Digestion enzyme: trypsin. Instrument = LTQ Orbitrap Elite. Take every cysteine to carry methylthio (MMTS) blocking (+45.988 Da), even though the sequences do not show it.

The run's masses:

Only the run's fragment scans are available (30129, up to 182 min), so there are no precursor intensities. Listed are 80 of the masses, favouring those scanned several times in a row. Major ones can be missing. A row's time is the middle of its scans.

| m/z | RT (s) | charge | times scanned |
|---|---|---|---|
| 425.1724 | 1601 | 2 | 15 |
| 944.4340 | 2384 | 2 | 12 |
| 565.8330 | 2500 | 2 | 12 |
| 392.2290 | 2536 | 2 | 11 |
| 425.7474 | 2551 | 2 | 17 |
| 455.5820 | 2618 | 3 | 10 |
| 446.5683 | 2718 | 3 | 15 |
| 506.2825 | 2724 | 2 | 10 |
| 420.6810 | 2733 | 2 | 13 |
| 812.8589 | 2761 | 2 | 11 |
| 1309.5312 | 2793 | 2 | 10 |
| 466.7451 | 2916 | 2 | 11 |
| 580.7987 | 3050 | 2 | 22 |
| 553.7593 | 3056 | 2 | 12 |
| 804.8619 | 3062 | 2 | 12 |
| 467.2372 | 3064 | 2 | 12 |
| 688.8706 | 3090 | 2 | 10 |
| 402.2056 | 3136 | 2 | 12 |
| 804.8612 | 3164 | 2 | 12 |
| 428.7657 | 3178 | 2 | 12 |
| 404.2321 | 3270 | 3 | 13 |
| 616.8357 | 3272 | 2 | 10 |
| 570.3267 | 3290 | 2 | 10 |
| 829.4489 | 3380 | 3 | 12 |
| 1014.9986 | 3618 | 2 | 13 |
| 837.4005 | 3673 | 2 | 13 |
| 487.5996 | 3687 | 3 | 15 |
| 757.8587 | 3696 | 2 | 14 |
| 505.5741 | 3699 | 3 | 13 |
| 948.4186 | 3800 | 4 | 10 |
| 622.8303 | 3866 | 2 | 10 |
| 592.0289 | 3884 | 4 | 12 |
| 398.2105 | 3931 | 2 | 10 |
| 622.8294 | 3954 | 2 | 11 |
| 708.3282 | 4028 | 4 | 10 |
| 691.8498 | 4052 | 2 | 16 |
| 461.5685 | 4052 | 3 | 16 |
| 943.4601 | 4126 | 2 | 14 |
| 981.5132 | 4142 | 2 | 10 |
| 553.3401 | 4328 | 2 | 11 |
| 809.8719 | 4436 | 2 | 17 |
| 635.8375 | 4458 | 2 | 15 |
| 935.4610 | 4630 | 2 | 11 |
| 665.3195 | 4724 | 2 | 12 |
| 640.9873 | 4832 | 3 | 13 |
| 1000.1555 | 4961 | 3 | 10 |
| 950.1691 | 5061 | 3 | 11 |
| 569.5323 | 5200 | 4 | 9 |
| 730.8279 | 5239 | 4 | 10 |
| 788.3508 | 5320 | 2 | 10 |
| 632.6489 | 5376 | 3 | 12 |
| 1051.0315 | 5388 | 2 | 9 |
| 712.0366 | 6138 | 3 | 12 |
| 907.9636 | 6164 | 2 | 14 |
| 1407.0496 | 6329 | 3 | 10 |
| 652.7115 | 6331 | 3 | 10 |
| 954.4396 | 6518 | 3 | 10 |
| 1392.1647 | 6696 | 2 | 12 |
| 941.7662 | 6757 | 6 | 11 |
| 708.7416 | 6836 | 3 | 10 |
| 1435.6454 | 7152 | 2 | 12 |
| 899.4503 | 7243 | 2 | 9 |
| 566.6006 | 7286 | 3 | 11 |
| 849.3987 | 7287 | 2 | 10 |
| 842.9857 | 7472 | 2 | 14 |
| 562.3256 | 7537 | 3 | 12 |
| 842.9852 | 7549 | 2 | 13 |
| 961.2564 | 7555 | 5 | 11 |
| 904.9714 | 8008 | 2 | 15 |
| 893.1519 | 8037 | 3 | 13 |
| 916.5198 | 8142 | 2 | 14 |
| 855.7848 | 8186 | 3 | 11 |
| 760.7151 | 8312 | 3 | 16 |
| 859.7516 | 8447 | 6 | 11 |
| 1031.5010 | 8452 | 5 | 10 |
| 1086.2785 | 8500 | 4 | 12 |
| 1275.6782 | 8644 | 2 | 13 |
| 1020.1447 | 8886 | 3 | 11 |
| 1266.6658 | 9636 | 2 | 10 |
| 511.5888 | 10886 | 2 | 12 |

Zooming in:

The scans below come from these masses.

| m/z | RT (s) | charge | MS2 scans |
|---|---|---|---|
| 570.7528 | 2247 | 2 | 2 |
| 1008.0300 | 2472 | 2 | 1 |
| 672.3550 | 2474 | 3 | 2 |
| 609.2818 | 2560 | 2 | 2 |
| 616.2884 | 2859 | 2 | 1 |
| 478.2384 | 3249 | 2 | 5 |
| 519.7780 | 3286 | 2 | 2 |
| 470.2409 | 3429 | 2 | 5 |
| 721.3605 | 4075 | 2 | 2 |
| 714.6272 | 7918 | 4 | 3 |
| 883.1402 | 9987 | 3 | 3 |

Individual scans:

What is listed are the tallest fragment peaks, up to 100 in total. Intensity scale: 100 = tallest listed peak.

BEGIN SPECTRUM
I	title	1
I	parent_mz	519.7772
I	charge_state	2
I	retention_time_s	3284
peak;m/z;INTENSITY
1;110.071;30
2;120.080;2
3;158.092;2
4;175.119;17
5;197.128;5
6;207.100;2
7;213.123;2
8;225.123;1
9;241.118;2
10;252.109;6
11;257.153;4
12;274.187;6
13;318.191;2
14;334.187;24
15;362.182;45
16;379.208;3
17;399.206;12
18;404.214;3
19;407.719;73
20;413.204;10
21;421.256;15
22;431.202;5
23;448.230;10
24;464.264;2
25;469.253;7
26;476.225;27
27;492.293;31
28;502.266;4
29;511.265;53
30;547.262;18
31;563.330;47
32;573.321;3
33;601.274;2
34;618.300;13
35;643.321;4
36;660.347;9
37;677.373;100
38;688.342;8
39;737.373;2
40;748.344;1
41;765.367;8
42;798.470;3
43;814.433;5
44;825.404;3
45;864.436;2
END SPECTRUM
ID: (-17.03)-QLHNAAFVR
P(correct): 0.99
Assignments: 175.119 -> y1, 274.187 -> y2, 421.256 -> y3, 492.293 -> y4, 563.330 -> y5, 677.373 -> y6, 814.433 -> y7, 407.719 -> y7++, 464.264 -> y8++, 225.123 -> b2, 362.182 -> b3, 476.225 -> b4, 547.262 -> b5, 618.300 -> b6, 765.367 -> b7, 864.436 -> b8, 158.092 -> y1-NH3, 660.347 -> y6-NH3, 399.206 -> y7-NH3++, 601.274 -> b6-NH3, 748.344 -> b7-NH3, 197.128 -> a2, 334.187 -> a3, 448.230 -> a4, 737.373 -> a7, 511.265 -> parent-NH3++, 252.109 -> int HN, 110.071 -> Imm-H, 120.080 -> Imm-F

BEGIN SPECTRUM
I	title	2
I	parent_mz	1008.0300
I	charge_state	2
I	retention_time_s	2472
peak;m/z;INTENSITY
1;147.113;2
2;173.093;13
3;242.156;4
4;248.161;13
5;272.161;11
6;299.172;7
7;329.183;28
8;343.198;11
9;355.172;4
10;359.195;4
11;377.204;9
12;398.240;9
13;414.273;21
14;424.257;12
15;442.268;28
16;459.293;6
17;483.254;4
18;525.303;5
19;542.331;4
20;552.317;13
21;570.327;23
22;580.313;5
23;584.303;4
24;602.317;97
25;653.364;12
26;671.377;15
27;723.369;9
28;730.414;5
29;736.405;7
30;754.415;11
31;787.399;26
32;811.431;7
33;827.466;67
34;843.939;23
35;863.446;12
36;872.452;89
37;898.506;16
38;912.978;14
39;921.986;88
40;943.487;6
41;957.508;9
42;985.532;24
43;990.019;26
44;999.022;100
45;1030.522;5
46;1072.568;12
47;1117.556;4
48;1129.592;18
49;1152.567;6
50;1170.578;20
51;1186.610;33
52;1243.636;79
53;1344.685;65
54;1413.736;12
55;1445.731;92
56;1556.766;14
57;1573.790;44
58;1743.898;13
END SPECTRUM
ID: TAVGLQTTGGGSSAPKPQETK
P(correct): 0.90
Assignments: 147.113 -> y1, 248.161 -> y2, 377.204 -> y3, 602.317 -> y5, 730.414 -> y6, 827.466 -> y7, 898.506 -> y8, 985.532 -> y9, 1072.568 -> y10, 1129.592 -> y11, 1186.610 -> y12, 1243.636 -> y13, 1344.685 -> y14, 1445.731 -> y15, 723.369 -> y15++, 1573.790 -> y16, 787.399 -> y16++, 843.939 -> y17++, 1743.898 -> y18, 872.452 -> y18++, 921.986 -> y19++, 957.508 -> y20++, 173.093 -> b2, 272.161 -> b3, 329.183 -> b4, 442.268 -> b5, 570.327 -> b6, 671.377 -> b7, 943.487 -> b11, 1030.522 -> b12, 1117.556 -> b13, 1413.736 -> b16, 359.195 -> y3-H2O, 584.303 -> y5-H2O, 1556.766 -> y16-NH3, 863.446 -> y18-H2O++, 912.978 -> y19-H2O++, 424.257 -> b5-H2O, 552.317 -> b6-H2O, 653.364 -> b7-H2O, 754.415 -> b8-H2O, 811.431 -> b9-H2O, 1170.578 -> b14-H2O, 414.273 -> a5, 542.331 -> a6, 999.022 -> parent-H2O++, 299.172 -> int GLQ, 343.198 -> int LQT, 398.240 -> int VGLQ, 580.313 -> int PKPQE

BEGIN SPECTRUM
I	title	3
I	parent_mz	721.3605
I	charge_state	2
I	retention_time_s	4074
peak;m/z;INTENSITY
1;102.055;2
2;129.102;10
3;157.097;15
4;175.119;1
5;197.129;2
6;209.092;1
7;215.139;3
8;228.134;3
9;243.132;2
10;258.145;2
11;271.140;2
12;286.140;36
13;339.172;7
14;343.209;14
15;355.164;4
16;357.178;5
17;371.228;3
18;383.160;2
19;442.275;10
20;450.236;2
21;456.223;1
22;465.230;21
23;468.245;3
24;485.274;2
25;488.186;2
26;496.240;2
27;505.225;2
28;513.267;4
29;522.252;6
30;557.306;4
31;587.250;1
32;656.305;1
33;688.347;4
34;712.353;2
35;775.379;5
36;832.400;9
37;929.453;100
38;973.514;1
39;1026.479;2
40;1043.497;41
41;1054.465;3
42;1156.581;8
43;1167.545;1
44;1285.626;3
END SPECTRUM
ID: GVEINPGSMDVPAR
P(correct): 0.99
Assignments: 175.119 -> y1, 343.209 -> y3, 442.275 -> y4, 557.306 -> y5, 688.347 -> y6, 775.379 -> y7, 832.400 -> y8, 929.453 -> y9, 465.230 -> y9++, 1043.497 -> y10, 522.252 -> y10++, 1156.581 -> y11, 1285.626 -> y12, 157.097 -> b2, 286.140 -> b3, 513.267 -> b5, 456.223 -> y9-H2O++, 1026.479 -> y10-NH3, 496.240 -> b5-NH3, 129.102 -> a2, 258.145 -> a3, 485.274 -> a5, 712.353 -> parent-H2O++, 197.129 -> int VP, 215.139 -> int EI-CO, 228.134 -> int IN, 243.132 -> int EI, 357.178 -> int EIN, 587.250 -> int PGSMDV, 102.055 -> Imm-E

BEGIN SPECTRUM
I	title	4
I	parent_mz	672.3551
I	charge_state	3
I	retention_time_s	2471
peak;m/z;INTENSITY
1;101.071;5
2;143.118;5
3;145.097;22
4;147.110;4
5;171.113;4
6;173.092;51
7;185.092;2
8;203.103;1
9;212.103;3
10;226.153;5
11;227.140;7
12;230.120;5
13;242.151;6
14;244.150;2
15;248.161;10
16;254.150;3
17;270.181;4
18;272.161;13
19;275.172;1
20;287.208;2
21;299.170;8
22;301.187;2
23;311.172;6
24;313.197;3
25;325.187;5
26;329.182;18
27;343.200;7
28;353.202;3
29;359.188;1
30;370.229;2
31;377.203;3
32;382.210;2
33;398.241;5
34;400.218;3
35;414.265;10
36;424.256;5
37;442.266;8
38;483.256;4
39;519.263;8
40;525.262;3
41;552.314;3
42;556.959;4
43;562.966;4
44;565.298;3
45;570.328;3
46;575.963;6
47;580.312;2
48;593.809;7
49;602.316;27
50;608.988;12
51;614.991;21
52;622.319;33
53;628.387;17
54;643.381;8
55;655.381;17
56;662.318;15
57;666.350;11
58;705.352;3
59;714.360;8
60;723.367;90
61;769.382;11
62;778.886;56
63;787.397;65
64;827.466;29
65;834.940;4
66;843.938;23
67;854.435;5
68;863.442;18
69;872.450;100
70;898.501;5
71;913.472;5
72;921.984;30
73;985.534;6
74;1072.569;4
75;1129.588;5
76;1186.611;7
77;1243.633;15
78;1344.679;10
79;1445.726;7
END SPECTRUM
The same neutral mass as scan 2, at another charge and at about the same time. Recurring here: scan 2's y13, y14, y15, y15++, y16++, y17++, y18++ and y19++.
ID: TAVGLQTTGGGSSAPKPQETK
P(correct): 0.90
Assignments: 248.161 -> y2, 377.203 -> y3, 602.316 -> y5, 827.466 -> y7, 898.501 -> y8, 985.534 -> y9, 1072.569 -> y10, 1129.588 -> y11, 565.298 -> y11++, 1186.611 -> y12, 593.809 -> y12++, 1243.633 -> y13, 622.319 -> y13++, 1344.679 -> y14, 1445.726 -> y15, 723.367 -> y15++, 787.397 -> y16++, 843.938 -> y17++, 872.450 -> y18++, 921.984 -> y19++, 614.991 -> y19+++, 173.092 -> b2, 272.161 -> b3, 329.182 -> b4, 442.266 -> b5, 570.328 -> b6, 714.360 -> y15-H2O++, 778.886 -> y16-NH3++, 834.940 -> y17-H2O++, 863.442 -> y18-H2O++, 913.472 -> y19-NH3++, 254.150 -> b3-H2O, 311.172 -> b4-H2O, 424.256 -> b5-H2O, 552.314 -> b6-H2O, 145.097 -> a2, 301.187 -> a4, 666.350 -> parent-H2O+++, 143.118 -> int AV-CO, 171.113 -> int AV, 185.092 -> int TT-H2O, 203.103 -> int TT, 242.151 -> int LQ, 270.181 -> int VGL, 299.170 -> int GLQ, 325.187 -> int LQT-H2O, 343.200 -> int LQT, 398.241 -> int VGLQ, 400.218 -> int GLQT, 483.256 -> int KPQE, 580.312 -> int PKPQE, 101.071 -> Imm-Q

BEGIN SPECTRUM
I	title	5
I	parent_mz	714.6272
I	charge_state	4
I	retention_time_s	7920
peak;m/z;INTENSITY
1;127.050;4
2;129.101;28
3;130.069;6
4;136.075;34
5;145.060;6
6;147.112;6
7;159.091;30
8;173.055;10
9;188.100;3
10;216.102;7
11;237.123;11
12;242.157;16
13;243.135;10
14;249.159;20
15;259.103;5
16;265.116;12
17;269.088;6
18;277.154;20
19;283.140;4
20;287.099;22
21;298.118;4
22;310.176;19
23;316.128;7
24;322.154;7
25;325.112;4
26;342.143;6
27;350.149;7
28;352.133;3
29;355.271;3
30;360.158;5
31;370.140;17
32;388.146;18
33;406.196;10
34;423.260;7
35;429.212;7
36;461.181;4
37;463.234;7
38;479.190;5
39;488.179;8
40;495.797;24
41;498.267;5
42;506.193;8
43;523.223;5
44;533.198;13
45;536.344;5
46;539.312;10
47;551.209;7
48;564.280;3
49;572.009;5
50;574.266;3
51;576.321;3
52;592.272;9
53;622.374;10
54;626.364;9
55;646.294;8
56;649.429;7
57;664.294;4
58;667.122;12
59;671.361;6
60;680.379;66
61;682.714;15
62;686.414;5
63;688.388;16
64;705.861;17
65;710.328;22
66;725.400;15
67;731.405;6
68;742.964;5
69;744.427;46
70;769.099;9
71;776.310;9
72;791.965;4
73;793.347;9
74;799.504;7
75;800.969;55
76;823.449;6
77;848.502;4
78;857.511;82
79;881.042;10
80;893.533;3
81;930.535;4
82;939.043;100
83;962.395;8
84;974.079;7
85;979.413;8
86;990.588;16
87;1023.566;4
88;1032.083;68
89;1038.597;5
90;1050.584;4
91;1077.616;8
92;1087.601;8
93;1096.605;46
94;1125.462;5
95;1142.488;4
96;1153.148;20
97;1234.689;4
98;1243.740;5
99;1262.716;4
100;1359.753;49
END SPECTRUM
ID: no peptide assigned

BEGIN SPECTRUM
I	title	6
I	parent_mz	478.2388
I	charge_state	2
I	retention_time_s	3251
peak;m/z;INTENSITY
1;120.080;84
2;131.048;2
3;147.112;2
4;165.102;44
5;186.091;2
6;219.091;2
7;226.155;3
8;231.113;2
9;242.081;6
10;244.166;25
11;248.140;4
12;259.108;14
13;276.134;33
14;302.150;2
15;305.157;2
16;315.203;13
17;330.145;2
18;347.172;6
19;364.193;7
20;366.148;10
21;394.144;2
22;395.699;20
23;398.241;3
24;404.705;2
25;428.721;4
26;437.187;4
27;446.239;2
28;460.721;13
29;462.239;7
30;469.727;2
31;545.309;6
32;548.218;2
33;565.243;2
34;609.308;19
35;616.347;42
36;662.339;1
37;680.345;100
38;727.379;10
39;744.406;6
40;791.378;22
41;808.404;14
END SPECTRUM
ID: FQAFM(+15.99)APK
P(correct): 0.99
Assignments: 147.112 -> y1, 244.166 -> y2, 315.203 -> y3, 462.239 -> y4, 609.308 -> y5, 305.157 -> y5++, 680.345 -> y6, 808.404 -> y7, 404.705 -> y7++, 276.134 -> b2, 347.172 -> b3, 226.155 -> y2-H2O, 398.241 -> y4-CH4SO, 545.309 -> y5-CH4SO, 616.347 -> y6-CH4SO, 744.406 -> y7-CH4SO, 791.378 -> y7-NH3, 259.108 -> b2-NH3, 330.145 -> b3-NH3, 248.140 -> a2, 446.239 -> parent-CH4SO++, 469.727 -> parent-NH3++, 366.148 -> int AFM(+15.99), 437.187 -> int AFM(+15.99)A, 120.080 -> Imm-F

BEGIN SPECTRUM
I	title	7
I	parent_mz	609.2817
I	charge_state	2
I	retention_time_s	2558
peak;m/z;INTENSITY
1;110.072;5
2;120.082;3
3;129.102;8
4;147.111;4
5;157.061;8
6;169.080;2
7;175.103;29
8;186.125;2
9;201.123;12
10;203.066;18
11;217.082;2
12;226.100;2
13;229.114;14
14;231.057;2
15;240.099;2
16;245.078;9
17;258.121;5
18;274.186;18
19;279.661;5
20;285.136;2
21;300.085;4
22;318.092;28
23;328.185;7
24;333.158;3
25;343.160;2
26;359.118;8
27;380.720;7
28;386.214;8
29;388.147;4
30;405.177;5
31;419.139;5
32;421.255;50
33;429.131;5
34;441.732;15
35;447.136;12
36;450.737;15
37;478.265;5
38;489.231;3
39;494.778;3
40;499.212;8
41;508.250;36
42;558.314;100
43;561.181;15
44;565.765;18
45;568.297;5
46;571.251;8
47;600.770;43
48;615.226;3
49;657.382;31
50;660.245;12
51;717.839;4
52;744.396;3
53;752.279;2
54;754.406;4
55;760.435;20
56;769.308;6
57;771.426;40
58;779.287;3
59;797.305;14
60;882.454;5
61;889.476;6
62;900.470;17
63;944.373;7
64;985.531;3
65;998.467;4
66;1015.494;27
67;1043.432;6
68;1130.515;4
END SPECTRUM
ID: SDDENVHFVR
P(correct): 0.99
Assignments: 274.186 -> y2, 421.255 -> y3, 558.314 -> y4, 657.382 -> y5, 771.426 -> y6, 386.214 -> y6++, 900.470 -> y7, 450.737 -> y7++, 1015.494 -> y8, 508.250 -> y8++, 1130.515 -> y9, 565.765 -> y9++, 203.066 -> b2, 318.092 -> b3, 447.136 -> b4, 561.181 -> b5, 660.245 -> b6, 797.305 -> b7, 944.373 -> b8, 1043.432 -> b9, 882.454 -> y7-H2O, 441.732 -> y7-H2O++, 998.467 -> y8-NH3, 300.085 -> b3-H2O, 779.287 -> b7-H2O, 419.139 -> a4, 769.308 -> a7, 600.770 -> parent-NH3++, 217.082 -> int DE-CO, 245.078 -> int DE, 285.136 -> int HF, 343.160 -> int ENV, 359.118 -> int DEN, 110.072 -> Imm-H, 120.082 -> Imm-F

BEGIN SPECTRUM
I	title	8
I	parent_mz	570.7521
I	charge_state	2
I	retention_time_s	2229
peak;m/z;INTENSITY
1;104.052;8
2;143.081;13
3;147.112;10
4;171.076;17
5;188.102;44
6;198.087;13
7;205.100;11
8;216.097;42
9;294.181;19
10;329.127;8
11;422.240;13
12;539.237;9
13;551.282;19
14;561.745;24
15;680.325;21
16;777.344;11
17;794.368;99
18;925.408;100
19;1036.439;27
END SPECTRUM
ID: NTMNEEQFK
P(correct): 0.99
Assignments: 147.112 -> y1, 294.181 -> y2, 422.240 -> y3, 551.282 -> y4, 680.325 -> y5, 794.368 -> y6, 925.408 -> y7, 216.097 -> b2, 777.344 -> y6-NH3, 198.087 -> b2-H2O, 329.127 -> b3-H2O, 188.102 -> a2, 561.745 -> parent-H2O++, 104.052 -> Imm-M

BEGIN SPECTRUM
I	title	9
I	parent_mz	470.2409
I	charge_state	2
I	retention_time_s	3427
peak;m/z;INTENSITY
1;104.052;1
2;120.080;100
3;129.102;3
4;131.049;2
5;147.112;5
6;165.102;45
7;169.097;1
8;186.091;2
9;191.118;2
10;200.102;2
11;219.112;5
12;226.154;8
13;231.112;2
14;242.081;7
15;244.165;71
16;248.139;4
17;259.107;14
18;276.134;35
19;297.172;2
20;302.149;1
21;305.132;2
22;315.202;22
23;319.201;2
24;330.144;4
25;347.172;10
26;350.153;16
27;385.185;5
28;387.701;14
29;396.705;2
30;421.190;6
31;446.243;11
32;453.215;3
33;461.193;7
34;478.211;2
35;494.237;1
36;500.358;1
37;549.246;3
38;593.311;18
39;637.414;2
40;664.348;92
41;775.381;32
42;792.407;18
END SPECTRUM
Against scan 6, the neutral mass is about 16.00 Da lighter. The peaks in common include scan 6's b2, b3, y1, y2 and y3. Shifted by that mass, divided by the ion's charge: that scan's y4 to 446.243, y5 to 593.311, y6 to 664.348, y7 to 792.407, y7++ to 396.705.
ID: FQAFMAPK
P(correct): 0.99
Assignments: 147.112 -> y1, 244.165 -> y2, 315.202 -> y3, 446.243 -> y4, 593.311 -> y5, 664.348 -> y6, 792.407 -> y7, 396.705 -> y7++, 276.134 -> b2, 347.172 -> b3, 494.237 -> b4, 129.102 -> y1-H2O, 226.154 -> y2-H2O, 775.381 -> y7-NH3, 259.107 -> b2-NH3, 330.144 -> b3-NH3, 248.139 -> a2, 169.097 -> int AP, 191.118 -> int AF-CO, 200.102 -> int QA, 219.112 -> int AF, 350.153 -> int AFM, 421.190 -> int AFMA, 478.211 -> int QAFM, 104.052 -> Imm-M, 120.080 -> Imm-F

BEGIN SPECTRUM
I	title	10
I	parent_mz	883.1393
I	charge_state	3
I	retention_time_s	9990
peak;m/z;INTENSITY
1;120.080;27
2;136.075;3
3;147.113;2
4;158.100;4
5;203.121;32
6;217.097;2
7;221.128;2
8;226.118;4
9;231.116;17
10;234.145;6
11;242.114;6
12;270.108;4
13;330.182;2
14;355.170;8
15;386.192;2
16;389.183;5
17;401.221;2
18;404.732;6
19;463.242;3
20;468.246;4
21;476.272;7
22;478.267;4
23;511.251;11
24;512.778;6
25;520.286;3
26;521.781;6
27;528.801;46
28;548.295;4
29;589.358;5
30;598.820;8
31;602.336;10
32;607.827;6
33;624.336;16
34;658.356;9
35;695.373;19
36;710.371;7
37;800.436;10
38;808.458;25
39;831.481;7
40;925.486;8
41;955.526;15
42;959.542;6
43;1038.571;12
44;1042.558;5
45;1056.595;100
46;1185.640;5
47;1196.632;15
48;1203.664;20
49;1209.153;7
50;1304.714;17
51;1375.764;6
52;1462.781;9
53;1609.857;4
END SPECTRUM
ID: MVPGDIQIALFSATFPQEIIELSK
P(correct): 0.99
Assignments: 147.113 -> y1, 234.145 -> y2, 476.272 -> y4, 589.358 -> y5, 831.481 -> y7, 959.542 -> y8, 1056.595 -> y9, 528.801 -> y9++, 1203.664 -> y10, 602.336 -> y10++, 1304.714 -> y11, 1462.781 -> y13, 1609.857 -> y14, 1209.153 -> y22++, 231.116 -> b2, 925.486 -> b9, 1038.571 -> b10, 1185.640 -> b11, 520.286 -> y9-NH3++, 203.121 -> a2, 226.118 -> int PQ, 270.108 -> int PGD, 468.246 -> int PQEI, 511.251 -> int PGDIQ, 624.336 -> int PGDIQI, 710.371 -> int PQEIIE, 120.080 -> Imm-F

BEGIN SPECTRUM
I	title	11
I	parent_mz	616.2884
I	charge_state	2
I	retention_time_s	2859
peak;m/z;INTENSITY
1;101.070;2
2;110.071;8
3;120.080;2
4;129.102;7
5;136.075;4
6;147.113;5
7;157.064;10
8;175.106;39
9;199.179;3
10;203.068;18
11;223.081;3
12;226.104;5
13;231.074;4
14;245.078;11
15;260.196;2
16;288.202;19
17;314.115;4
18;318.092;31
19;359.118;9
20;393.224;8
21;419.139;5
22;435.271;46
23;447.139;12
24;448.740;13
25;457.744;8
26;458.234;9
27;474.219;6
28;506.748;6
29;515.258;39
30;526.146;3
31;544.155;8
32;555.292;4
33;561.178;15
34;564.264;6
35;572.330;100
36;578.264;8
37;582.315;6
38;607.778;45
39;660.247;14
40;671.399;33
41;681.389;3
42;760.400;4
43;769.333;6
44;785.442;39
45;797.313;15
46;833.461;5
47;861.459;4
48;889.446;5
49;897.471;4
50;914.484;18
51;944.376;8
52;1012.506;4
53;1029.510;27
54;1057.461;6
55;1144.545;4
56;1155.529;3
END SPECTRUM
Against scan 7, the neutral mass is about 14.01 Da heavier. Shared peaks include that scan's b2, b3, b4, b5, b6, b7 and b8. Moved by the same mass: that scan's y2 to 288.202, y3 to 435.271, y4 to 572.330, y5 to 671.399, y6 to 785.442.
ID: SDDENVHFVR(+14.02)
P(correct): 0.80
Runners-up: something unlisted - 0.20
Assignments: 288.202 -> y2, 435.271 -> y3, 572.330 -> y4, 671.399 -> y5, 785.442 -> y6, 393.224 -> y6++, 914.484 -> y7, 457.744 -> y7++, 1029.510 -> y8, 515.258 -> y8++, 1144.545 -> y9, 203.068 -> b2, 318.092 -> b3, 447.139 -> b4, 561.178 -> b5, 660.247 -> b6, 797.313 -> b7, 944.376 -> b8, 448.740 -> y7-H2O++, 506.748 -> y8-NH3++, 564.264 -> y9-NH3++, 544.155 -> b5-NH3, 419.139 -> a4, 607.778 -> parent-NH3++, 245.078 -> int DE, 359.118 -> int DEN, 110.071 -> Imm-H, 120.080 -> Imm-F

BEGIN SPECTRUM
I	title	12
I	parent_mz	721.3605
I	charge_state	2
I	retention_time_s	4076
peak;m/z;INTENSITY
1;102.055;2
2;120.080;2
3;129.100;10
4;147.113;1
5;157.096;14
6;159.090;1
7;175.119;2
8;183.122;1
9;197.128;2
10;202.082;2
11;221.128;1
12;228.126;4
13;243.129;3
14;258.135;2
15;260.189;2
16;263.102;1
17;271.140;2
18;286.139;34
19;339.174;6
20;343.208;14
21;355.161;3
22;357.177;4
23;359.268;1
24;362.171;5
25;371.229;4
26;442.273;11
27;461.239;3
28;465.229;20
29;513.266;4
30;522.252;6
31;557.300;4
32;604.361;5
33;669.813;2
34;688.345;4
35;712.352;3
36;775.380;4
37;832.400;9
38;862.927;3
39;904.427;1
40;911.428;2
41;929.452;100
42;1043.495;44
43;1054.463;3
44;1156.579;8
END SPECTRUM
Same precursor as scan 3 and at about the same time. Shared peaks include that scan's y6, y7, y8, y9, y9++, y10, y10++ and y11.
ID: GVEINPGSMDVPAR
P(correct): 0.99
Assignments: 175.119 -> y1, 343.208 -> y3, 442.273 -> y4, 557.300 -> y5, 688.345 -> y6, 775.380 -> y7, 832.400 -> y8, 929.452 -> y9, 465.229 -> y9++, 1043.495 -> y10, 522.252 -> y10++, 1156.579 -> y11, 157.096 -> b2, 286.139 -> b3, 513.266 -> b5, 129.100 -> a2, 712.352 -> parent-H2O++, 197.128 -> int VP, 357.177 -> int EIN, 102.055 -> Imm-E

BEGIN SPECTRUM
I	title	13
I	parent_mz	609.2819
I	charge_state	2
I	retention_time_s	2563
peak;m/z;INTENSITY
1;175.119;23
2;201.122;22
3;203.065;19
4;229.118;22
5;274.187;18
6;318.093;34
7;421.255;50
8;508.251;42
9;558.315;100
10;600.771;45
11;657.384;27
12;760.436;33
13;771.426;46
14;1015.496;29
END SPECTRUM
The same precursor as scan 7 and at about the same time. Shared peaks include scan 7's b3, y2, y3, y4, y5, y6, y8 and y8++.
ID: SDDENVHFVR
P(correct): 0.99
Assignments: 175.119 -> y1, 274.187 -> y2, 421.255 -> y3, 558.315 -> y4, 657.384 -> y5, 771.426 -> y6, 1015.496 -> y8, 508.251 -> y8++, 203.065 -> b2, 318.093 -> b3, 600.771 -> parent-NH3++

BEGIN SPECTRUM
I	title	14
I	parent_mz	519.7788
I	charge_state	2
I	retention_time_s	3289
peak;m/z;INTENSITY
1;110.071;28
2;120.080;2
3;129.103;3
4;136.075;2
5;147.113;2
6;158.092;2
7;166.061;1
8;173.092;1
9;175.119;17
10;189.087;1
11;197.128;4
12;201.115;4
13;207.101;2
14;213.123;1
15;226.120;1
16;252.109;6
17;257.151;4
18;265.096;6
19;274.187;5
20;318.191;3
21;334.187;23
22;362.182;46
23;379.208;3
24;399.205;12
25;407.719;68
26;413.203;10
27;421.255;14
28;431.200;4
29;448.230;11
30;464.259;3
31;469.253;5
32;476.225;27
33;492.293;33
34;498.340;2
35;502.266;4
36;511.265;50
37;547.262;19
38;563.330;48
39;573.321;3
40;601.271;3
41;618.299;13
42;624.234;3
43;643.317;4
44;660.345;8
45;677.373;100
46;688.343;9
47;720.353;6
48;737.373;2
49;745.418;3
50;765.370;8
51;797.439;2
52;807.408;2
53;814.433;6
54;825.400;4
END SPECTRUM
Same precursor as scan 1 and at about the same time. Shared peaks include scan 1's y2, y3, y4, y5, y6, y7, y7++ and y8++.
ID: (-17.03)-QLHNAAFVR
P(correct): 0.99
Assignments: 175.119 -> y1, 274.187 -> y2, 421.255 -> y3, 492.293 -> y4, 563.330 -> y5, 677.373 -> y6, 814.433 -> y7, 407.719 -> y7++, 464.259 -> y8++, 362.182 -> b3, 476.225 -> b4, 547.262 -> b5, 618.299 -> b6, 765.370 -> b7, 158.092 -> y1-NH3, 660.345 -> y6-NH3, 399.205 -> y7-NH3++, 601.271 -> b6-NH3, 197.128 -> a2, 334.187 -> a3, 448.230 -> a4, 737.373 -> a7, 511.265 -> parent-NH3++, 252.109 -> int HN, 110.071 -> Imm-H, 120.080 -> Imm-F

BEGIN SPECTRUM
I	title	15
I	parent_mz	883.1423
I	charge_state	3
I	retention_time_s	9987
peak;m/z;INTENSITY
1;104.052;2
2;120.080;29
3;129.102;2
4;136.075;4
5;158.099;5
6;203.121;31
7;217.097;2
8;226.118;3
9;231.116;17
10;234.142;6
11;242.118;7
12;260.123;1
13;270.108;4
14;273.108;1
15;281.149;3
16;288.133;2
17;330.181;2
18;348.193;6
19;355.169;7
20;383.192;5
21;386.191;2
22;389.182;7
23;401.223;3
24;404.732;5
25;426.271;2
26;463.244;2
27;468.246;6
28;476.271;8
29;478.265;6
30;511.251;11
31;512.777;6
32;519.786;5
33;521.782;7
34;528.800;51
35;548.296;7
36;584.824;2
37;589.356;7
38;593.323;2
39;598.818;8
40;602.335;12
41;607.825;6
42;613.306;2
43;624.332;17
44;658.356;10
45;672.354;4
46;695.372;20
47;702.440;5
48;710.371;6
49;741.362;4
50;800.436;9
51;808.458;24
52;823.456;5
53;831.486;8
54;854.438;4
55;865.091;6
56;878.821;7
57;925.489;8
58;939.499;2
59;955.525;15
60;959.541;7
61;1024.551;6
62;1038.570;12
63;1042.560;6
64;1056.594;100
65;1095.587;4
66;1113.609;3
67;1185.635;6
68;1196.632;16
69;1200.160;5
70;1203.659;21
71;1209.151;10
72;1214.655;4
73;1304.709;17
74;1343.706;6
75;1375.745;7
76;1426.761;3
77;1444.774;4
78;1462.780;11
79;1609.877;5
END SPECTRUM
Same precursor as scan 10 and at about the same time. Recurring here: scan 10's y8, y9, y9++, y10, y10++, y11, y13 and y22++.
ID: MVPGDIQIALFSATFPQEIIELSK
P(correct): 0.99
Assignments: 234.142 -> y2, 476.271 -> y4, 589.356 -> y5, 702.440 -> y6, 831.486 -> y7, 959.541 -> y8, 1056.594 -> y9, 528.800 -> y9++, 1203.659 -> y10, 602.335 -> y10++, 1304.709 -> y11, 1375.745 -> y12, 1462.780 -> y13, 1209.151 -> y22++, 231.116 -> b2, 613.306 -> b6, 741.362 -> b7, 854.438 -> b8, 925.489 -> b9, 1038.570 -> b10, 1185.635 -> b11, 1343.706 -> b13, 129.102 -> y1-H2O, 593.323 -> y10-H2O++, 1200.160 -> y22-H2O++, 203.121 -> a2, 226.118 -> int PQ, 260.123 -> int SAT, 270.108 -> int PGD, 330.181 -> int LFS-H2O, 348.193 -> int LFS, 383.192 -> int PGDI, 426.271 -> int IQIA, 468.246 -> int PQEI, 511.251 -> int PGDIQ, 624.332 -> int PGDIQI, 710.371 -> int PQEIIE, 104.052 -> Imm-M, 120.080 -> Imm-F

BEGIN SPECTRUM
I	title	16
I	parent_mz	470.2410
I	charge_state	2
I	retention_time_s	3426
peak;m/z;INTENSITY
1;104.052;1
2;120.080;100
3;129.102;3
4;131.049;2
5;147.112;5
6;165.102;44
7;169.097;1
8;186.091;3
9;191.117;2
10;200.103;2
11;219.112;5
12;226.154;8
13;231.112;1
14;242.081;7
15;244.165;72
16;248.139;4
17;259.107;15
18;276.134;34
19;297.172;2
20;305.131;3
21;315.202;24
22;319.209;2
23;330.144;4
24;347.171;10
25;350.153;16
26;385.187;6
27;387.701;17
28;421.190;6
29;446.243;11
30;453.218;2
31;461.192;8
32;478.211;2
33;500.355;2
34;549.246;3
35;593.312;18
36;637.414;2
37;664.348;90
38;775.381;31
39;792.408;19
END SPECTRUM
The same precursor as scan 9 and at about the same time. The peaks in common include that scan's b3, y1, y2, y3, y4, y5, y6 and y7.
ID: FQAFMAPK
P(correct): 0.99
Assignments: 147.112 -> y1, 244.165 -> y2, 315.202 -> y3, 446.243 -> y4, 593.312 -> y5, 664.348 -> y6, 792.408 -> y7, 276.134 -> b2, 347.171 -> b3, 129.102 -> y1-H2O, 226.154 -> y2-H2O, 775.381 -> y7-NH3, 259.107 -> b2-NH3, 330.144 -> b3-NH3, 248.139 -> a2, 169.097 -> int AP, 191.117 -> int AF-CO, 200.103 -> int QA, 219.112 -> int AF, 350.153 -> int AFM, 421.190 -> int AFMA, 478.211 -> int QAFM, 104.052 -> Imm-M, 120.080 -> Imm-F

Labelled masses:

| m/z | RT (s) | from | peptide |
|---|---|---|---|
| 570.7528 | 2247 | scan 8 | NTMNEEQFK |
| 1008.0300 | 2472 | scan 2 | TAVGLQTTGGGSSAPKPQETK |
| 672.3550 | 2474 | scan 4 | TAVGLQTTGGGSSAPKPQETK |
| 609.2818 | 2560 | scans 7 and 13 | SDDENVHFVR |
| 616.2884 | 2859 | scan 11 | SDDENVHFVR(+14.02) (uncertain) |
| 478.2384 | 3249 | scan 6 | FQAFM(+15.99)APK |
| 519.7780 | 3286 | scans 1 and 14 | (-17.03)-QLHNAAFVR |
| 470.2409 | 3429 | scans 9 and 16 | FQAFMAPK |
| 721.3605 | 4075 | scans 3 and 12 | GVEINPGSMDVPAR |
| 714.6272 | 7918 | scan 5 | unknown |
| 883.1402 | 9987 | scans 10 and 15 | MVPGDIQIALFSATFPQEIIELSK |